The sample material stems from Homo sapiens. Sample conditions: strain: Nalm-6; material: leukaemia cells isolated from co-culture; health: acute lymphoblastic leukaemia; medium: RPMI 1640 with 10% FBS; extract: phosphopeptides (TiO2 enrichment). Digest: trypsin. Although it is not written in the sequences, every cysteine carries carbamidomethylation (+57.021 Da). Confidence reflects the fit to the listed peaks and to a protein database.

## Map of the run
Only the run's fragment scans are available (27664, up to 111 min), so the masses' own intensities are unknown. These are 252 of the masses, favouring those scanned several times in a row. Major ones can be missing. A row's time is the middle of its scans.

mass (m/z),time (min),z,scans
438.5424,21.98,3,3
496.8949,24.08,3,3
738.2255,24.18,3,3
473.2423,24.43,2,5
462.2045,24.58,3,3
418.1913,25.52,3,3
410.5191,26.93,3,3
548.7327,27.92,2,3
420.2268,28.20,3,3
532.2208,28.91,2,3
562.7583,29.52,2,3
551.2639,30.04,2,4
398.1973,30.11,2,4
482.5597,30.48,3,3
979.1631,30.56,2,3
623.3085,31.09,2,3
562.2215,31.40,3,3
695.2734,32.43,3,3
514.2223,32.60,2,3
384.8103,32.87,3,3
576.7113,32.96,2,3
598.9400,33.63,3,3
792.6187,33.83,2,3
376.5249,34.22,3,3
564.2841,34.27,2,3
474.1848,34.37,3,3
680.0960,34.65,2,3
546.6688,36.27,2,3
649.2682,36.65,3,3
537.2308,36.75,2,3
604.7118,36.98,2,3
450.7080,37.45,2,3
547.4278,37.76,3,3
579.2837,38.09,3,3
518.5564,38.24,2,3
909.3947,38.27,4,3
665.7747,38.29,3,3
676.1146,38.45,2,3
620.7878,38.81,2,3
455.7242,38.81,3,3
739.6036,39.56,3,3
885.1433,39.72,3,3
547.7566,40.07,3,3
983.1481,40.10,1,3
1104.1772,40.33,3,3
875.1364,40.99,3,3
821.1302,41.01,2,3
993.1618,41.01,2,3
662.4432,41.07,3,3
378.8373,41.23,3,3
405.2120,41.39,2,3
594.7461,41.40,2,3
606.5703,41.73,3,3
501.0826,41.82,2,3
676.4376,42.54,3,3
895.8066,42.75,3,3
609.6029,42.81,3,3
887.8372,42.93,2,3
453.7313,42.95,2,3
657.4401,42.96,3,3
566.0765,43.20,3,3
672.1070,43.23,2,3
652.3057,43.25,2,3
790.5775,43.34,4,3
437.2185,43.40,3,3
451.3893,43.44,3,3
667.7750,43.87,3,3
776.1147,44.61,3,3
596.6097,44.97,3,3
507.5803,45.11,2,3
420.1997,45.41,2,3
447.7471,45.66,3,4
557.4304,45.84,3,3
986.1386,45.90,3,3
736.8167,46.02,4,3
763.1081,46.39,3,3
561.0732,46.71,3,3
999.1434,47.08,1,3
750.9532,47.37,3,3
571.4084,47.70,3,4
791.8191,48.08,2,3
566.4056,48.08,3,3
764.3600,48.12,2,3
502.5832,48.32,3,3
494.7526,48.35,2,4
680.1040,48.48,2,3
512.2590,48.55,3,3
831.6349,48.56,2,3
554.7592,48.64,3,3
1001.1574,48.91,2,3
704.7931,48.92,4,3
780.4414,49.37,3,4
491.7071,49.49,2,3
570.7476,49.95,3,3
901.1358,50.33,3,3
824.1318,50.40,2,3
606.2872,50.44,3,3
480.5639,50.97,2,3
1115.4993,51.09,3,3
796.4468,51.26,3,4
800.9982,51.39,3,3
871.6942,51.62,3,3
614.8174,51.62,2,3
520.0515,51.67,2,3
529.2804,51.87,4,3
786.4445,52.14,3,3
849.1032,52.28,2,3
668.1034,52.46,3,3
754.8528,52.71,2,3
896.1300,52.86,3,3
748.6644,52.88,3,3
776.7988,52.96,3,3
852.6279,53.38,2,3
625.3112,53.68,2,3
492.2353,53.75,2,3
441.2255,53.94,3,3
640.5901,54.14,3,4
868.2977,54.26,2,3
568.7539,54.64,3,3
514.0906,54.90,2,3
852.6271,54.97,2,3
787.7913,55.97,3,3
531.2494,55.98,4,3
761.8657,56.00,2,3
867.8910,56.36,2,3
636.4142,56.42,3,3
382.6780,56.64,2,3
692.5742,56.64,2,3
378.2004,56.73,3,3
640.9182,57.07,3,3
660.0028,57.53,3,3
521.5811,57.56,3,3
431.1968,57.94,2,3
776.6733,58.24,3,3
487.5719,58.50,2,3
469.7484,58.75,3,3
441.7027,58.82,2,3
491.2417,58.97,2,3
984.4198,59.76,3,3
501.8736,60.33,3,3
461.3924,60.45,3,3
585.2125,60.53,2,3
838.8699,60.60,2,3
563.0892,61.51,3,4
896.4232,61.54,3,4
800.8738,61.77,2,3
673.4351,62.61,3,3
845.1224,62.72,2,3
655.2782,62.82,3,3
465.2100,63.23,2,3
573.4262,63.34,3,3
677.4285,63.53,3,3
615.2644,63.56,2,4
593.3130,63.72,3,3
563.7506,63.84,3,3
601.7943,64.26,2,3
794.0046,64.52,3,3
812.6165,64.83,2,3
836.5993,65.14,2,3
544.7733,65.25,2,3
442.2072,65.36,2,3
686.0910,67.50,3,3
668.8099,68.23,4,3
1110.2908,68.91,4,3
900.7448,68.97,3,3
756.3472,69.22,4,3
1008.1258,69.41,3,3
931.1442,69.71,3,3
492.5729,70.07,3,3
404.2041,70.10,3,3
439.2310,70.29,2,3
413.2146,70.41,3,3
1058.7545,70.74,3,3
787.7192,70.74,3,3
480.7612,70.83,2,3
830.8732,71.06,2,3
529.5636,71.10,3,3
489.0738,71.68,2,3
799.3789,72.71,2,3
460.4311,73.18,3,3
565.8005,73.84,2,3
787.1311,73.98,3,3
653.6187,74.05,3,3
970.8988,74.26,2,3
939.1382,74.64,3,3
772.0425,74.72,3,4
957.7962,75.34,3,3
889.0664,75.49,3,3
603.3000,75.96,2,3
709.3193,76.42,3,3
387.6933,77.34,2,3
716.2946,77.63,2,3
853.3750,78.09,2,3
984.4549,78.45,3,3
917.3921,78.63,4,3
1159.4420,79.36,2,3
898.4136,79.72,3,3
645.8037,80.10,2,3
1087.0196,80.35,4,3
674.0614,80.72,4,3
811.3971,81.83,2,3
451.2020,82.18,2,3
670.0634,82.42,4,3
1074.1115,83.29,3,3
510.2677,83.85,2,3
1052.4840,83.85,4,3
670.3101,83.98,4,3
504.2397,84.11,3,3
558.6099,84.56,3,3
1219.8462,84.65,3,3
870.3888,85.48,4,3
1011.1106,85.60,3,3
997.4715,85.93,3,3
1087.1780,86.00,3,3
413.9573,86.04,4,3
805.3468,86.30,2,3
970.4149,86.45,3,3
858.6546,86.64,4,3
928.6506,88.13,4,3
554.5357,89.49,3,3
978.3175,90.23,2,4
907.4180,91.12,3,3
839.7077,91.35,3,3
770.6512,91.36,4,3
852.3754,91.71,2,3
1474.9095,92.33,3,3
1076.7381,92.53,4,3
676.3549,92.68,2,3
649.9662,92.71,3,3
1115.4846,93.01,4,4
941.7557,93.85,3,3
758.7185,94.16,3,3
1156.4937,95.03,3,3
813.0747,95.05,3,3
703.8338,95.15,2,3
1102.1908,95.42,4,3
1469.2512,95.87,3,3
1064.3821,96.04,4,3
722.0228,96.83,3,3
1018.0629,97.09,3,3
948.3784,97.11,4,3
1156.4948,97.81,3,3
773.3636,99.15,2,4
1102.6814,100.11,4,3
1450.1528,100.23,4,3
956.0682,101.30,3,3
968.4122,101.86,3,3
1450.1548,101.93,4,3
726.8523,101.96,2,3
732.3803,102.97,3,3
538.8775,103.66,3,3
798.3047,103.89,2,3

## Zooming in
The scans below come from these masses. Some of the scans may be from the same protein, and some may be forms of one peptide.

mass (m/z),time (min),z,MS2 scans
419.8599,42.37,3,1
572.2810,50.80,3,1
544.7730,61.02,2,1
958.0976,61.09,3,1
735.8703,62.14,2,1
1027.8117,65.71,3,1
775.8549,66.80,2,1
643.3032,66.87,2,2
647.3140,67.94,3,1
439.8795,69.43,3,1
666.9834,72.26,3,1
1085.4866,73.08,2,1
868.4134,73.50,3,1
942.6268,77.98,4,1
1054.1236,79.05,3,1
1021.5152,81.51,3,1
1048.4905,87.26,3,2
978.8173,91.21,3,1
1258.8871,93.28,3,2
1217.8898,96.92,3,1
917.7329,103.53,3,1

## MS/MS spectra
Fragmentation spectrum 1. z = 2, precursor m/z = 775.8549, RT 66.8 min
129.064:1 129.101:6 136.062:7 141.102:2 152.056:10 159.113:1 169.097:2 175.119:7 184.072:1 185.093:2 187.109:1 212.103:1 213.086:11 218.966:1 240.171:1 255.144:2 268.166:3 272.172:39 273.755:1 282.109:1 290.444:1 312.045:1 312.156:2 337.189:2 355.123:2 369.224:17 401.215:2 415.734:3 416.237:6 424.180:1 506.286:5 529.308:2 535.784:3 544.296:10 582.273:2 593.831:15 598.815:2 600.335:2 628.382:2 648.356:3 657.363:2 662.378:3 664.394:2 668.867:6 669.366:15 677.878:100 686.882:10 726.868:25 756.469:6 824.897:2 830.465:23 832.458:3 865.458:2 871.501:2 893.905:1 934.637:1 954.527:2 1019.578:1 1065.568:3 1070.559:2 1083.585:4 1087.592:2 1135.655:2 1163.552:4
Proposed peptides:
#1 S(+79.97)VVS(+79.97)FDKVKEPR 0.99
Protein: Scaffold attachment factor B1 (SAFB, Q15424)
Fragment annotation: 169.097 (b2-H3PO4), 175.119 (y1), 255.144 (y2-NH3), 268.166 (b3-H3PO4), 272.172 (y2), 401.215 (y3), 529.308 (y4), 544.296 (y9-H3PO4^2+), 593.831 (y10-H3PO4^2+), 628.382 (y5), 726.868 (parent-H3PO4^2+), 756.469 (y6), 871.501 (y7), 1087.592 (y9-H3PO4)

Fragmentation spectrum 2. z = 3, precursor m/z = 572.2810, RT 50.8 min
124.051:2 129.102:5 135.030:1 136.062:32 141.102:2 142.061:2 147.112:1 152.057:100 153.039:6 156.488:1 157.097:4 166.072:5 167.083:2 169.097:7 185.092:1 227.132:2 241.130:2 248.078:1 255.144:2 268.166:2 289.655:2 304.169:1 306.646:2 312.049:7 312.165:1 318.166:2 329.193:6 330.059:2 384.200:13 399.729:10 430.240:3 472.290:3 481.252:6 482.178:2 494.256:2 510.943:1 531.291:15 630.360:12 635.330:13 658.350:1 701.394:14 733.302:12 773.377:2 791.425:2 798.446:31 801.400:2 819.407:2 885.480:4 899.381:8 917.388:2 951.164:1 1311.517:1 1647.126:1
Proposed peptides:
#1 SRAS(+79.97)PPGPSPAVTTGPR 0.90
#2 S(+79.97)RASPPGPSPAVTTGPR 0.10
Protein: Delphilin (GRID2IP, A4D2P6)
Fragment annotation under the best match: 141.102 (int. PA-CO), 157.097 (int. PS-CO), 167.083 (int. PS-H2O), 169.097 (int. PA), 185.092 (int. PS), 241.130 (b5-H3PO4^2+), 255.144 (y2-NH3), 268.166 (int. PAV), 289.655 (b6-H3PO4^2+), 312.165 (y3-NH3), 318.166 (b7-H3PO4^2+), 329.193 (y3), 384.200 (b4-H3PO4), 399.729 (y8^2+), 430.240 (y4), 481.252 (b5-H3PO4), 482.178 (b4), 494.256 (b11-H3PO4^2+), 531.291 (y5), 630.360 (y6), 635.330 (b7-H3PO4), 701.394 (y7), 733.302 (b7), 798.446 (y8), 819.407 (b9-H3PO4), 885.480 (y9), 899.381 (b9-H2O), 917.388 (b9)

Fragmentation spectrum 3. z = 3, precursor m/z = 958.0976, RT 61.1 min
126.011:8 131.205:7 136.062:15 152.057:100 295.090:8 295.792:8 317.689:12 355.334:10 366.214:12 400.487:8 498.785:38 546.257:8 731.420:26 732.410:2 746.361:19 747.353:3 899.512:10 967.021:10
Proposed peptides:
#1 ADEASEGDS(+79.97)PAPARPEDTPPAPPPPPAR 0.30
#2 ADEASEGDSPAPARPEDT(+79.97)PPAPPPPPAR 0.20
#3 ADEAS(+79.97)EGDSPAPARPEDTPPAPPPPPAR 0.10
Protein: F-box only protein 46 (FBXO46, Q6PJ61), if the peptide is right
Fragment annotation under the best match: 317.689 (y6^2+), 366.214 (y7^2+), 498.785 (y10^2+), 731.420 (y7), 899.512 (y9)

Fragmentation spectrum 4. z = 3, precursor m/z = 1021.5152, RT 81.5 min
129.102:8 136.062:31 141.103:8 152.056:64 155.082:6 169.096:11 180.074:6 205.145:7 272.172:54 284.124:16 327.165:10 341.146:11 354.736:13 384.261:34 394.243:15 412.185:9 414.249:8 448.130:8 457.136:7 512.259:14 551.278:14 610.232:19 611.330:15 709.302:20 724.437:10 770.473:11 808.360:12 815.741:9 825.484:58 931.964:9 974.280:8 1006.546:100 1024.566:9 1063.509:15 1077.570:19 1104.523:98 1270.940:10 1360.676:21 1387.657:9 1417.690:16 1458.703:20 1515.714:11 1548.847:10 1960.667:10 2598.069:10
Proposed peptides:
#1 KAALPAATTPGPGLETAGPADAPAGAVVGGGS(+79.97)PR 0.90
Protein: D site-binding protein (DBP, Q10586)
Fragment annotation: 141.103 (int. PA-CO), 155.082 (int. PG), 169.096 (int. PA), 272.172 (y2), 284.124 (int. PAD), 327.165 (int. TAGP), 341.146 (int. GPAD), 384.261 (b4), 512.259 (y6-H3PO4), 610.232 (y6), 611.330 (y7-H3PO4), 709.302 (y7), 724.437 (b8), 825.484 (b9), 1006.546 (y12-H3PO4), 1077.570 (y13-H3PO4), 1104.523 (y12), 1458.703 (y33-H2O^2+)

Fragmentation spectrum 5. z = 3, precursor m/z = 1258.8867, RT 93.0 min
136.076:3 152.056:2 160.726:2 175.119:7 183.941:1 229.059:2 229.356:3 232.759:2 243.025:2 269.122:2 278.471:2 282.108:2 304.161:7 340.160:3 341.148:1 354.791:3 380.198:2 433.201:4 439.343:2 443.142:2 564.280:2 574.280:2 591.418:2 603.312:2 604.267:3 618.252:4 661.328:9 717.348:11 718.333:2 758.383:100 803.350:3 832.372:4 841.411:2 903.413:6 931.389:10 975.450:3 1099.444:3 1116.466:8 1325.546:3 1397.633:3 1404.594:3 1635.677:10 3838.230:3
Proposed peptides:
#1 GQPGNAYDGAGQPSAAYLSMSQGAVANANST(+79.97)PPPYER 0.75
#2 GQPGNAYDGAGQPSAAYLSMSQGAVANANS(+79.97)TPPPYER 0.10
Protein: RNA-binding protein 14 (RBM14, Q96PK6)
Fragment annotation under the best match: 136.076 (Y immonium), 175.119 (y1), 269.122 (int. PGN), 304.161 (y2), 340.160 (b4), 564.280 (y4), 603.312 (int. PSAAYL), 618.252 (int. PGNAYD), 661.328 (y5), 758.383 (y6), 803.350 (y15-H2O^2+), 841.411 (y7-H3PO4), 931.389 (b10), 1099.444 (b12-NH3), 1116.466 (b12), 1325.546 (y11)

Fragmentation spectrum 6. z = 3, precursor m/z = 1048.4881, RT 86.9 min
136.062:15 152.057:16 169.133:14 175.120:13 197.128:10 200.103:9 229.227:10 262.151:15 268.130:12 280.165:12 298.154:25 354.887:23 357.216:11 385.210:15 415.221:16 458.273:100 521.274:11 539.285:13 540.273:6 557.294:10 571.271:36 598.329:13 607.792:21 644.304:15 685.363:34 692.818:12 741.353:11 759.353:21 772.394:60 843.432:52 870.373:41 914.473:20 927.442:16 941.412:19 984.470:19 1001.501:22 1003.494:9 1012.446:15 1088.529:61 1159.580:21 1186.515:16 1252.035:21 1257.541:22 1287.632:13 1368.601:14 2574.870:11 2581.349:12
Proposed peptides:
#1 TSPVTASDPAGPSYAAATLQASSAASSAS(+79.97)PVSR 0.98
Protein: DNA repair protein XRCC1 (XRCC1, P18887)
Fragment annotation: 169.133 (int. PV-CO), 175.120 (y1), 197.128 (int. PV), 200.103 (int. QA), 262.151 (y2), 268.130 (b3-H2O), 357.216 (a4), 385.210 (b4), 458.273 (y4), 539.285 (b6-H2O), 557.294 (b6), 571.271 (int. PVTASD), 598.329 (y6-H3PO4), 685.363 (y7-H3PO4), 741.353 (b8-H2O), 759.353 (b8), 772.394 (y8-H3PO4), 843.432 (y9-H3PO4), 870.373 (y8), 914.473 (y10-H3PO4), 927.442 (b10), 941.412 (y9), 984.470 (b11), 1001.501 (y11-H3PO4), 1012.446 (y10), 1088.529 (y12-H3PO4), 1159.580 (y13-H3PO4), 1186.515 (y12), 1257.541 (y13), 1287.632 (y14-H3PO4)

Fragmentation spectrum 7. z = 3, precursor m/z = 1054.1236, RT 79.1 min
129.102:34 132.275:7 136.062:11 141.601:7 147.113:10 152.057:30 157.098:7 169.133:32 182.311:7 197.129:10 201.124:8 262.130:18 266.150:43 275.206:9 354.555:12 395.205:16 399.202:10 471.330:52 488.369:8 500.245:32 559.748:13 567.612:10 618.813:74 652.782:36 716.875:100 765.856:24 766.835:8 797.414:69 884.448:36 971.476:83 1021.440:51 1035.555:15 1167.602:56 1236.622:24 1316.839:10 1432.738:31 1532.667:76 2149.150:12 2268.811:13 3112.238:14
Proposed peptides:
#1 SLGYHGSSYS(+79.97)PEGVEPVS(+79.97)PVSSPSLTHDK 0.60
#2 SLGYHGS(+79.97)SYSPEGVEPVS(+79.97)PVSSPSLTHDK 0.10
#3 SLGYHGSS(+79.97)YSPEGVEPVS(+79.97)PVSSPSLTHDK 0.10
#4 S(+79.97)LGYHGSSYSPEGVEPVS(+79.97)PVSSPSLTHDK 0.10
Protein: Nuclear receptor corepressor 2 (NCOR2, Q9Y618)
Fragment annotation under the best match: 129.102 (y1-H2O), 147.113 (y1), 157.098 (int. GV), 169.133 (int. PV-CO), 197.129 (int. PV), 201.124 (b2), 399.202 (y3), 500.245 (y4), 559.748 (b11-H3PO4^2+), 618.813 (y12-H3PO4^2+), 652.782 (b13-H3PO4^2+), 716.875 (y14-H3PO4^2+), 765.856 (y14^2+), 766.835 (b15-H3PO4^2+), 797.414 (y7), 884.448 (y8), 971.476 (y9), 1021.440 (b10-H3PO4), 1167.602 (y11), 1236.622 (y12-H3PO4), 1432.738 (y14-H3PO4), 1532.667 (b15-H3PO4)

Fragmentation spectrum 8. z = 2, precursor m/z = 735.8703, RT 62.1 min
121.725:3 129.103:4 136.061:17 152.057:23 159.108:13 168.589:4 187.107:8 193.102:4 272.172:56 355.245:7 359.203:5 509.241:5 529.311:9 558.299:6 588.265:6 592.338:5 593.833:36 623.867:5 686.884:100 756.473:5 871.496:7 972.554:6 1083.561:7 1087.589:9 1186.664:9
Against scan 1, the neutral mass is about 79.97 Da lighter. Shared peaks include scan 1's y2, y4, y6 and y7.
Proposed peptides:
#1 SVVS(+79.97)FDKVKEPR 0.99
Protein: Scaffold attachment factor B1 (SAFB, Q15424)
Fragment annotation: 187.107 (b2), 272.172 (y2), 529.311 (y4), 593.833 (y10-H3PO4^2+), 686.884 (parent-H3PO4^2+), 756.473 (y6), 871.496 (y7), 972.554 (b9-H3PO4), 1087.589 (y9-H3PO4), 1186.664 (y10-H3PO4)

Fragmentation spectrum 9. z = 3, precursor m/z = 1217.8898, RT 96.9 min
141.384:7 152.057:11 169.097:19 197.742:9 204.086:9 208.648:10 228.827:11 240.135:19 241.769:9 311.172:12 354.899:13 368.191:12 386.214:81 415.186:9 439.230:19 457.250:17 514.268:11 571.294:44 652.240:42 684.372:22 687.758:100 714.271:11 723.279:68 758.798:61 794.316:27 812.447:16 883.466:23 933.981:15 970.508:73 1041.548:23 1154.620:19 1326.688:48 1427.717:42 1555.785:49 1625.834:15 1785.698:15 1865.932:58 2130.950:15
Proposed peptides:
#1 IGPPS(+79.97)PGDDEEEAAAAAGAPAAAGATGDLASAQLGGAPNR 0.90
Protein: Transcription factor Sp3 (SP3, Q02447)
Fragment annotation: 169.097 (int. AP), 240.135 (int. APA), 311.172 (int. APAA), 368.191 (int. PAAAG), 386.214 (y3), 439.230 (int. PAAAGA), 457.250 (y4), 514.268 (y5), 571.294 (y6), 684.372 (y7), 812.447 (y8), 883.466 (y9), 970.508 (y10), 1041.548 (y11), 1154.620 (y12), 1326.688 (y14), 1427.717 (y15), 1555.785 (y17), 1865.932 (y21)

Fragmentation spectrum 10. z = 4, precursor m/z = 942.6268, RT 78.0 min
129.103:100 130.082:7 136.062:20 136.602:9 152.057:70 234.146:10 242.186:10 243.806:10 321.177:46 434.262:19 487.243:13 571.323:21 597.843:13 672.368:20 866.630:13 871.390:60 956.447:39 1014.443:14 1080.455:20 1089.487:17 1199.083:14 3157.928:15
Proposed peptides:
#1 KIALES(+79.97)EGRPEEQMESDNCS(+79.97)GGDDDWTHLSSK 0.30
#2 KIALESEGRPEEQMES(+79.97)DNCS(+79.97)GGDDDWTHLSSK 0.25
#3 KIALES(+79.97)EGRPEEQMES(+79.97)DNCSGGDDDWTHLSSK 0.05
Protein: Sequestosome-1 (SQSTM1, Q13501), if the peptide is right
Fragment annotation under the best match: 129.103 (y1-H2O), 234.146 (y2), 242.186 (b2), 321.177 (y3), 434.262 (y4), 487.243 (y8^2+), 571.323 (y5), 672.368 (y6), 956.447 (y8-NH3)

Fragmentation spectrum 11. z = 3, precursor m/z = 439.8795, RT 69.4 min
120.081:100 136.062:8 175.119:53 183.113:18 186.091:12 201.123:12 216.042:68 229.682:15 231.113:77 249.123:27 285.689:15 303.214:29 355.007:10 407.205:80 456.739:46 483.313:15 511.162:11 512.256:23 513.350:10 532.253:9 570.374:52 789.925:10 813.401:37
Proposed peptides:
#1 EFEVY(+79.97)GPIKR 0.99
Protein: U1 small nuclear ribonucleoprotein 70 kDa (SNRNP70, P08621)
Fragment annotation: 120.081 (F immonium), 175.119 (y1), 216.042 (Y(ph) immonium), 249.123 (a2), 285.689 (y5^2+), 303.214 (y2), 407.205 (y6^2+), 456.739 (y7^2+), 512.256 (y8-H2O^2+), 513.350 (y4), 570.374 (y5), 813.401 (y6)

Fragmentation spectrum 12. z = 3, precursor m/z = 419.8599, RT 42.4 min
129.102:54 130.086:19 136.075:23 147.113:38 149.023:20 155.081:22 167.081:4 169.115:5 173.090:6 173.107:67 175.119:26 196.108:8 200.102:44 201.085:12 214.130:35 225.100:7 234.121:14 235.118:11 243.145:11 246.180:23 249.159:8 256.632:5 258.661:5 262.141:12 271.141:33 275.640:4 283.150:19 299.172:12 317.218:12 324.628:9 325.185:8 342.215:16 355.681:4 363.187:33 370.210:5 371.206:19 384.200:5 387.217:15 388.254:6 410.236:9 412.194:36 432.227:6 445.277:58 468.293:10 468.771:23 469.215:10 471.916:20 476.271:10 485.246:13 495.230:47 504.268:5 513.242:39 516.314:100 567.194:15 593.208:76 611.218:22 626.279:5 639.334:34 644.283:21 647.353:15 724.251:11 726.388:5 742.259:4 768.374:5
Proposed peptides: unassigned

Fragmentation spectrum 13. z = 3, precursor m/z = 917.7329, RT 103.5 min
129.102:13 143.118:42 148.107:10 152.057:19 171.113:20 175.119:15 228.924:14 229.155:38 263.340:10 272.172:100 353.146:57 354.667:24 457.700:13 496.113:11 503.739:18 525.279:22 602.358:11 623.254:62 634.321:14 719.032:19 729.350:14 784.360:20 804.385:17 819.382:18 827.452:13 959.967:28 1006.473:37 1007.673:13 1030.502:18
Proposed peptides:
#1 GLNPDGT(+79.97)PALSTLGGFS(+79.97)PASKPSS(+79.97)PR 0.55
#2 GLNPDGT(+79.97)PALST(+79.97)LGGFSPASKPSS(+79.97)PR 0.15
#3 GLNPDGT(+79.97)PALS(+79.97)TLGGFSPASKPSS(+79.97)PR 0.10
Protein: Cyclin-L1 (CCNL1, Q9UK58), if the peptide is right
Fragment annotation under the best match: 143.118 (a2), 171.113 (b2), 175.119 (y1), 272.172 (y2), 503.739 (y9^2+), 525.279 (y5-H3PO4), 623.254 (y5), 819.382 (y16-H3PO4^2+), 959.967 (y19-H3PO4^2+), 1006.473 (y9)

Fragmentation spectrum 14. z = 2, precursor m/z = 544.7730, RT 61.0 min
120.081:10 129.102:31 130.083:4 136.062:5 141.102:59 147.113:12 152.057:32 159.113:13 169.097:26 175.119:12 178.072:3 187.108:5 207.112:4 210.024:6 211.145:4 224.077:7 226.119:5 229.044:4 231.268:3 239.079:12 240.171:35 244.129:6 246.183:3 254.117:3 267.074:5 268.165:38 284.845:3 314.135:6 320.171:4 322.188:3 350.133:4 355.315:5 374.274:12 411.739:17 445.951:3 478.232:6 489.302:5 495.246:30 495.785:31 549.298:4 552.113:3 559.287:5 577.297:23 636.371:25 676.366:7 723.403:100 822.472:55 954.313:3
Against scan 8, the neutral mass is about 382.19 Da lighter. Shifted by that mass: scan 8's y4 to 147.113 (y1 here), y6 to 374.274 (y3 here), y7 to 489.302 (y4 here).
Proposed peptides:
#1 S(+79.97)VVSFDKVK 0.99
Protein: Scaffold attachment factor B1 (SAFB, Q15424)
Fragment annotation: 120.081 (F immonium), 129.102 (y1-H2O), 147.113 (y1), 159.113 (int. VS-CO), 169.097 (b2-H3PO4), 187.108 (int. VS), 239.079 (a2), 244.129 (int. DK), 246.183 (y2), 267.074 (b2), 268.165 (b3-H3PO4), 350.133 (int. SFD), 374.274 (y3), 411.739 (y7^2+), 478.232 (int. SFDK), 489.302 (y4), 495.785 (parent-H3PO4^2+), 636.371 (y5), 723.403 (y6), 822.472 (y7)

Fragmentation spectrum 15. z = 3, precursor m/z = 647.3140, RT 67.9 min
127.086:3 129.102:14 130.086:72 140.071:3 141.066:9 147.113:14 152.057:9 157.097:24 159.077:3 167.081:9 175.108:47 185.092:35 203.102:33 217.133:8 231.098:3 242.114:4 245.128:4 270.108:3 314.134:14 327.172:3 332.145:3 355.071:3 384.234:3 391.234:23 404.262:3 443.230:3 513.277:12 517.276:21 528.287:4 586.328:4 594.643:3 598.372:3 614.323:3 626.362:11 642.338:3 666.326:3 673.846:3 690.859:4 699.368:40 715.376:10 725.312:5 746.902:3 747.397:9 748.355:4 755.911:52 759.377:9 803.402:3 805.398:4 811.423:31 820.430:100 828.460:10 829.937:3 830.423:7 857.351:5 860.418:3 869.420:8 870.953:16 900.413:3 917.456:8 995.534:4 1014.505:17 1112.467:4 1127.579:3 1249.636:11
Proposed peptides:
#1 TTEINRLPSANQGS(+79.97)PFK 0.99
Protein: N-acetyltransferase ESCO2 (ESCO2, Q56NI9)
Fragment annotation: 129.102 (y1-H2O), 130.086 (y1-NH3), 141.066 (int. SA-H2O), 147.113 (y1), 159.077 (int. SA), 175.108 (a2), 185.092 (b2-H2O), 203.102 (b2), 217.133 (int. PF-CO), 231.098 (int. TE), 245.128 (int. PF), 314.134 (b3-H2O), 332.145 (b3), 384.234 (int. INR), 391.234 (y3), 513.277 (int. EINR), 517.276 (y5-H3PO4), 699.368 (y13-H3PO4^2+), 715.376 (b6), 748.355 (y13^2+), 755.911 (y14-H3PO4^2+), 759.377 (y7-H3PO4), 811.423 (b7-NH3), 820.430 (y15-H3PO4^2+), 828.460 (b7), 830.423 (y8-H3PO4), 857.351 (y7), 860.418 (y15-H2O^2+), 869.420 (y15^2+), 870.953 (y16-H3PO4^2+), 1014.505 (y10-H3PO4), 1112.467 (y10), 1127.579 (y11-H3PO4)

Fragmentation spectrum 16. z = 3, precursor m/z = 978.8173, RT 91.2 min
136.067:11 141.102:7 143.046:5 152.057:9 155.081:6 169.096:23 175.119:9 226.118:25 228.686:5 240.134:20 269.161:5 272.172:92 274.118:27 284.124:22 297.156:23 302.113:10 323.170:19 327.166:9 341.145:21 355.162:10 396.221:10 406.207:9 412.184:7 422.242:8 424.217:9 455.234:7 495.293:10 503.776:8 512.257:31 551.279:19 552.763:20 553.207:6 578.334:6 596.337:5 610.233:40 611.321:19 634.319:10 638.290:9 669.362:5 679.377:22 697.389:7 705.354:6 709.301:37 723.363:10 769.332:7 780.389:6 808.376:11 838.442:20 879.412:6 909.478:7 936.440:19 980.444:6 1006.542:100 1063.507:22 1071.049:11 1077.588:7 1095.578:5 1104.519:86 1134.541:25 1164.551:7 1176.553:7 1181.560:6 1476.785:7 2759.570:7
Against scan 4, the neutral mass is about 128.09 Da lighter. Recurring here: scan 4's y2, y6, y7 and y12. Shifted by that mass: scan 4's b8 to 596.337 (b7 here), b9 to 697.389 (b8 here).
Proposed peptides:
#1 AALPAATTPGPGLETAGPADAPAGAVVGGGS(+79.97)PR 0.90
Protein: D site-binding protein (DBP, Q10586)
Fragment annotation: 141.102 (int. PA-CO), 155.081 (int. PG), 169.096 (int. PA), 175.119 (y1), 226.118 (int. AGP), 240.134 (int. PAA), 272.172 (y2), 284.124 (int. PAD), 297.156 (int. AGPA), 327.166 (int. TAGP), 341.145 (int. GPAD), 355.162 (int. PADA), 396.221 (int. PAGAV), 422.242 (int. PGPGL), 455.234 (y5-H3PO4), 495.293 (b6), 503.776 (y12-H3PO4^2+), 512.257 (y6-H3PO4), 551.279 (int. PGPGLE), 552.763 (y12^2+), 553.207 (y5), 578.334 (b7-H2O), 596.337 (b7), 610.233 (y6), 611.321 (y7-H3PO4), 679.377 (b8-H2O), 697.389 (b8), 709.301 (y7), 808.376 (y8), 838.442 (y10-H3PO4), 879.412 (y9), 909.478 (y11-H3PO4), 936.440 (y10), 1006.542 (y12-H3PO4), 1077.588 (y13-H3PO4), 1104.519 (y12), 1476.785 (b17)

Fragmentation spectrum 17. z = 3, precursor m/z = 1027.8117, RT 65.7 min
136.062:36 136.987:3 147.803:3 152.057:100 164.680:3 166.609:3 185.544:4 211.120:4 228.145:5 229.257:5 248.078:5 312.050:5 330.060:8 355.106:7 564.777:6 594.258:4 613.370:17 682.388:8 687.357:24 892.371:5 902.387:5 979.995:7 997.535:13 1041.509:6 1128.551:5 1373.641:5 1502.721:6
Proposed peptides:
#1 ARPSQFPEQSSSAQQNGSVSDIS(+79.97)PVQAAK 0.85
Protein: Kinesin-like protein KIF2A (KIF2A, O00139)
Fragment annotation: 211.120 (b2-NH3), 228.145 (b2), 564.777 (b10^2+), 613.370 (y6), 682.388 (y7-H3PO4), 687.357 (b6), 997.535 (y10-H3PO4), 1041.509 (b9), 1128.551 (b10), 1373.641 (b13)

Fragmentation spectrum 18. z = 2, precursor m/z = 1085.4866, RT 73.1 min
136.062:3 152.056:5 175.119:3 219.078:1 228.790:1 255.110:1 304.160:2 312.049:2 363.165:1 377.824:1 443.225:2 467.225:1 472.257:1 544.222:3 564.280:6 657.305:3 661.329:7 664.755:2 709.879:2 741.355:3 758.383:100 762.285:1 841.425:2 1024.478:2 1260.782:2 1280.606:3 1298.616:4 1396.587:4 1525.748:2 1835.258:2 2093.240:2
Proposed peptides:
#1 LSMSQGAVANANST(+79.97)PPPYER 0.80
#2 LSMSQGAVANANS(+79.97)TPPPYER 0.10
Protein: RNA-binding protein 14 (RBM14, Q96PK6)
Fragment annotation under the best match: 175.119 (y1), 219.078 (int. SM), 304.160 (y2), 467.225 (y3), 564.280 (y4), 657.305 (b7-H2O), 661.329 (y5), 741.355 (y6-NH3), 758.383 (y6), 841.425 (y7-H3PO4), 1298.616 (y12-H3PO4), 1396.587 (y12), 1525.748 (y15-H3PO4)

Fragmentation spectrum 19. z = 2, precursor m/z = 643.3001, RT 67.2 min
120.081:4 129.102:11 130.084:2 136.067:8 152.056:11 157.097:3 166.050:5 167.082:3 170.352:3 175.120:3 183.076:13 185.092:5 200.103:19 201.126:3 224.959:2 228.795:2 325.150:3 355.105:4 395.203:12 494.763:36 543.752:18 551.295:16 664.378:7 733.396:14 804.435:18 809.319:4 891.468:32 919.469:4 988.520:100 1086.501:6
Proposed peptides:
#1 AQPSAS(+79.97)LGVGYR 0.99
Protein: RNA-binding protein 14 (RBM14, Q96PK6)
Fragment annotation: 129.102 (int. GV-CO), 157.097 (int. GV), 167.082 (int. PS-H2O), 175.120 (y1), 183.076 (b2-NH3), 185.092 (int. PS), 200.103 (b2), 395.203 (y3), 494.763 (y10-H3PO4^2+), 543.752 (y10^2+), 551.295 (y5), 664.378 (y6), 733.396 (y7-H3PO4), 804.435 (y8-H3PO4), 891.468 (y9-H3PO4), 988.520 (y10-H3PO4), 1086.501 (y10)

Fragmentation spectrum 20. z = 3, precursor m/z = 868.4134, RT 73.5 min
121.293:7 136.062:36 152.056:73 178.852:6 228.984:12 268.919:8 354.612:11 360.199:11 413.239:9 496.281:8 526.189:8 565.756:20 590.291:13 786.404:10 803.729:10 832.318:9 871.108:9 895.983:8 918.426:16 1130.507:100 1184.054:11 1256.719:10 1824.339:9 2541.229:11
Proposed peptides: none found

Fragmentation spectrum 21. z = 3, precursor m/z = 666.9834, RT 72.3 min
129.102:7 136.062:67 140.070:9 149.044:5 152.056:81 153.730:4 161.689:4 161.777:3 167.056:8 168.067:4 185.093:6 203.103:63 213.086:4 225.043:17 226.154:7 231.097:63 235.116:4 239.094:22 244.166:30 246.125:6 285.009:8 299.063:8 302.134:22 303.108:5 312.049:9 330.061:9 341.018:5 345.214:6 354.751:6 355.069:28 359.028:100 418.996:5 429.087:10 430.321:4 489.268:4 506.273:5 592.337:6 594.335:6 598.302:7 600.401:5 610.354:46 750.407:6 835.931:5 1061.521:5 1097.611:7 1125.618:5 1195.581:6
Proposed peptides:
#1 TEAACLSAPHLAS(+79.97)PPATPK 0.90
Protein: Transcription factor Gibbin (AHDC1, Q5TGY3)
Fragment annotation: 129.102 (y1-H2O), 203.103 (a2), 213.086 (b2-H2O), 226.154 (y2-H2O), 231.097 (b2), 244.166 (y2), 302.134 (b3), 345.214 (y3), 592.337 (y6-H2O), 598.302 (y11^2+), 610.354 (y6), 750.407 (y8-H3PO4), 835.931 (y17-H3PO4^2+), 1097.611 (y11-H3PO4), 1195.581 (y11)

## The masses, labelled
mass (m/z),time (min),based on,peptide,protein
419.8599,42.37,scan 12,unknown,-
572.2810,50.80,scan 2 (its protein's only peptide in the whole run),SRAS(+79.97)PPGPSPAVTTGPR (site uncertain),GRID2IP (rests on one peptide)
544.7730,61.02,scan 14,S(+79.97)VVSFDKVK,SAFB
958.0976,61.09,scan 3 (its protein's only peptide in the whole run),ADEASEGDS(+79.97)PAPARPEDTPPAPPPPPAR (only a guess),"FBXO46, if the peptide is right (rests on one peptide)"
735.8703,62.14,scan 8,SVVS(+79.97)FDKVKEPR,SAFB
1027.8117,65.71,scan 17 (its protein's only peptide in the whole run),ARPSQFPEQSSSAQQNGSVSDIS(+79.97)PVQAAK,KIF2A (rests on one peptide)
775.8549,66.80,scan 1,S(+79.97)VVS(+79.97)FDKVKEPR,SAFB
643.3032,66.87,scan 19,AQPSAS(+79.97)LGVGYR,RBM14
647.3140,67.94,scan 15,TTEINRLPSANQGS(+79.97)PFK,ESCO2
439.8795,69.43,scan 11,EFEVY(+79.97)GPIKR,SNRNP70
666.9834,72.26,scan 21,TEAACLSAPHLAS(+79.97)PPATPK,AHDC1
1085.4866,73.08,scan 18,LSMSQGAVANANST(+79.97)PPPYER (site uncertain),RBM14
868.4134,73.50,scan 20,unknown,-
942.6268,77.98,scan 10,KIALES(+79.97)EGRPEEQMESDNCS(+79.97)GGDDDWTHLSSK (only a guess),"SQSTM1, if the peptide is right"
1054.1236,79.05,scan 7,SLGYHGSSYS(+79.97)PEGVEPVS(+79.97)PVSSPSLTHDK (site uncertain),NCOR2
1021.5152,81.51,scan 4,KAALPAATTPGPGLETAGPADAPAGAVVGGGS(+79.97)PR,DBP
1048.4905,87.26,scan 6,TSPVTASDPAGPSYAAATLQASSAASSAS(+79.97)PVSR,XRCC1
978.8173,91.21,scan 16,AALPAATTPGPGLETAGPADAPAGAVVGGGS(+79.97)PR,DBP
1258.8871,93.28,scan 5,GQPGNAYDGAGQPSAAYLSMSQGAVANANST(+79.97)PPPYER (site uncertain),RBM14
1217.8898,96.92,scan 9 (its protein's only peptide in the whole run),IGPPS(+79.97)PGDDEEEAAAAAGAPAAAGATGDLASAQLGGAPNR,SP3 (rests on one peptide)
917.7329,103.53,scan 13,GLNPDGT(+79.97)PALSTLGGFS(+79.97)PASKPSS(+79.97)PR (uncertain),"CCNL1, if the peptide is right"

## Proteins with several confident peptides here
- Scans 1, 8 and 14: 2 peptides of Scaffold attachment factor B1 (SAFB, Q15424). These scans cover residues 601-612 of its 915 residues.
- Scans 4 and 16: 2 peptides of D site-binding protein (DBP, Q10586). These scans cover residues 55-88 of its 325 residues.
- Scans 5, 18 and 19: 3 peptides of RNA-binding protein 14 (RBM14, Q96PK6). These scans cover residues 251-262 and 542-578 of its 669 residues.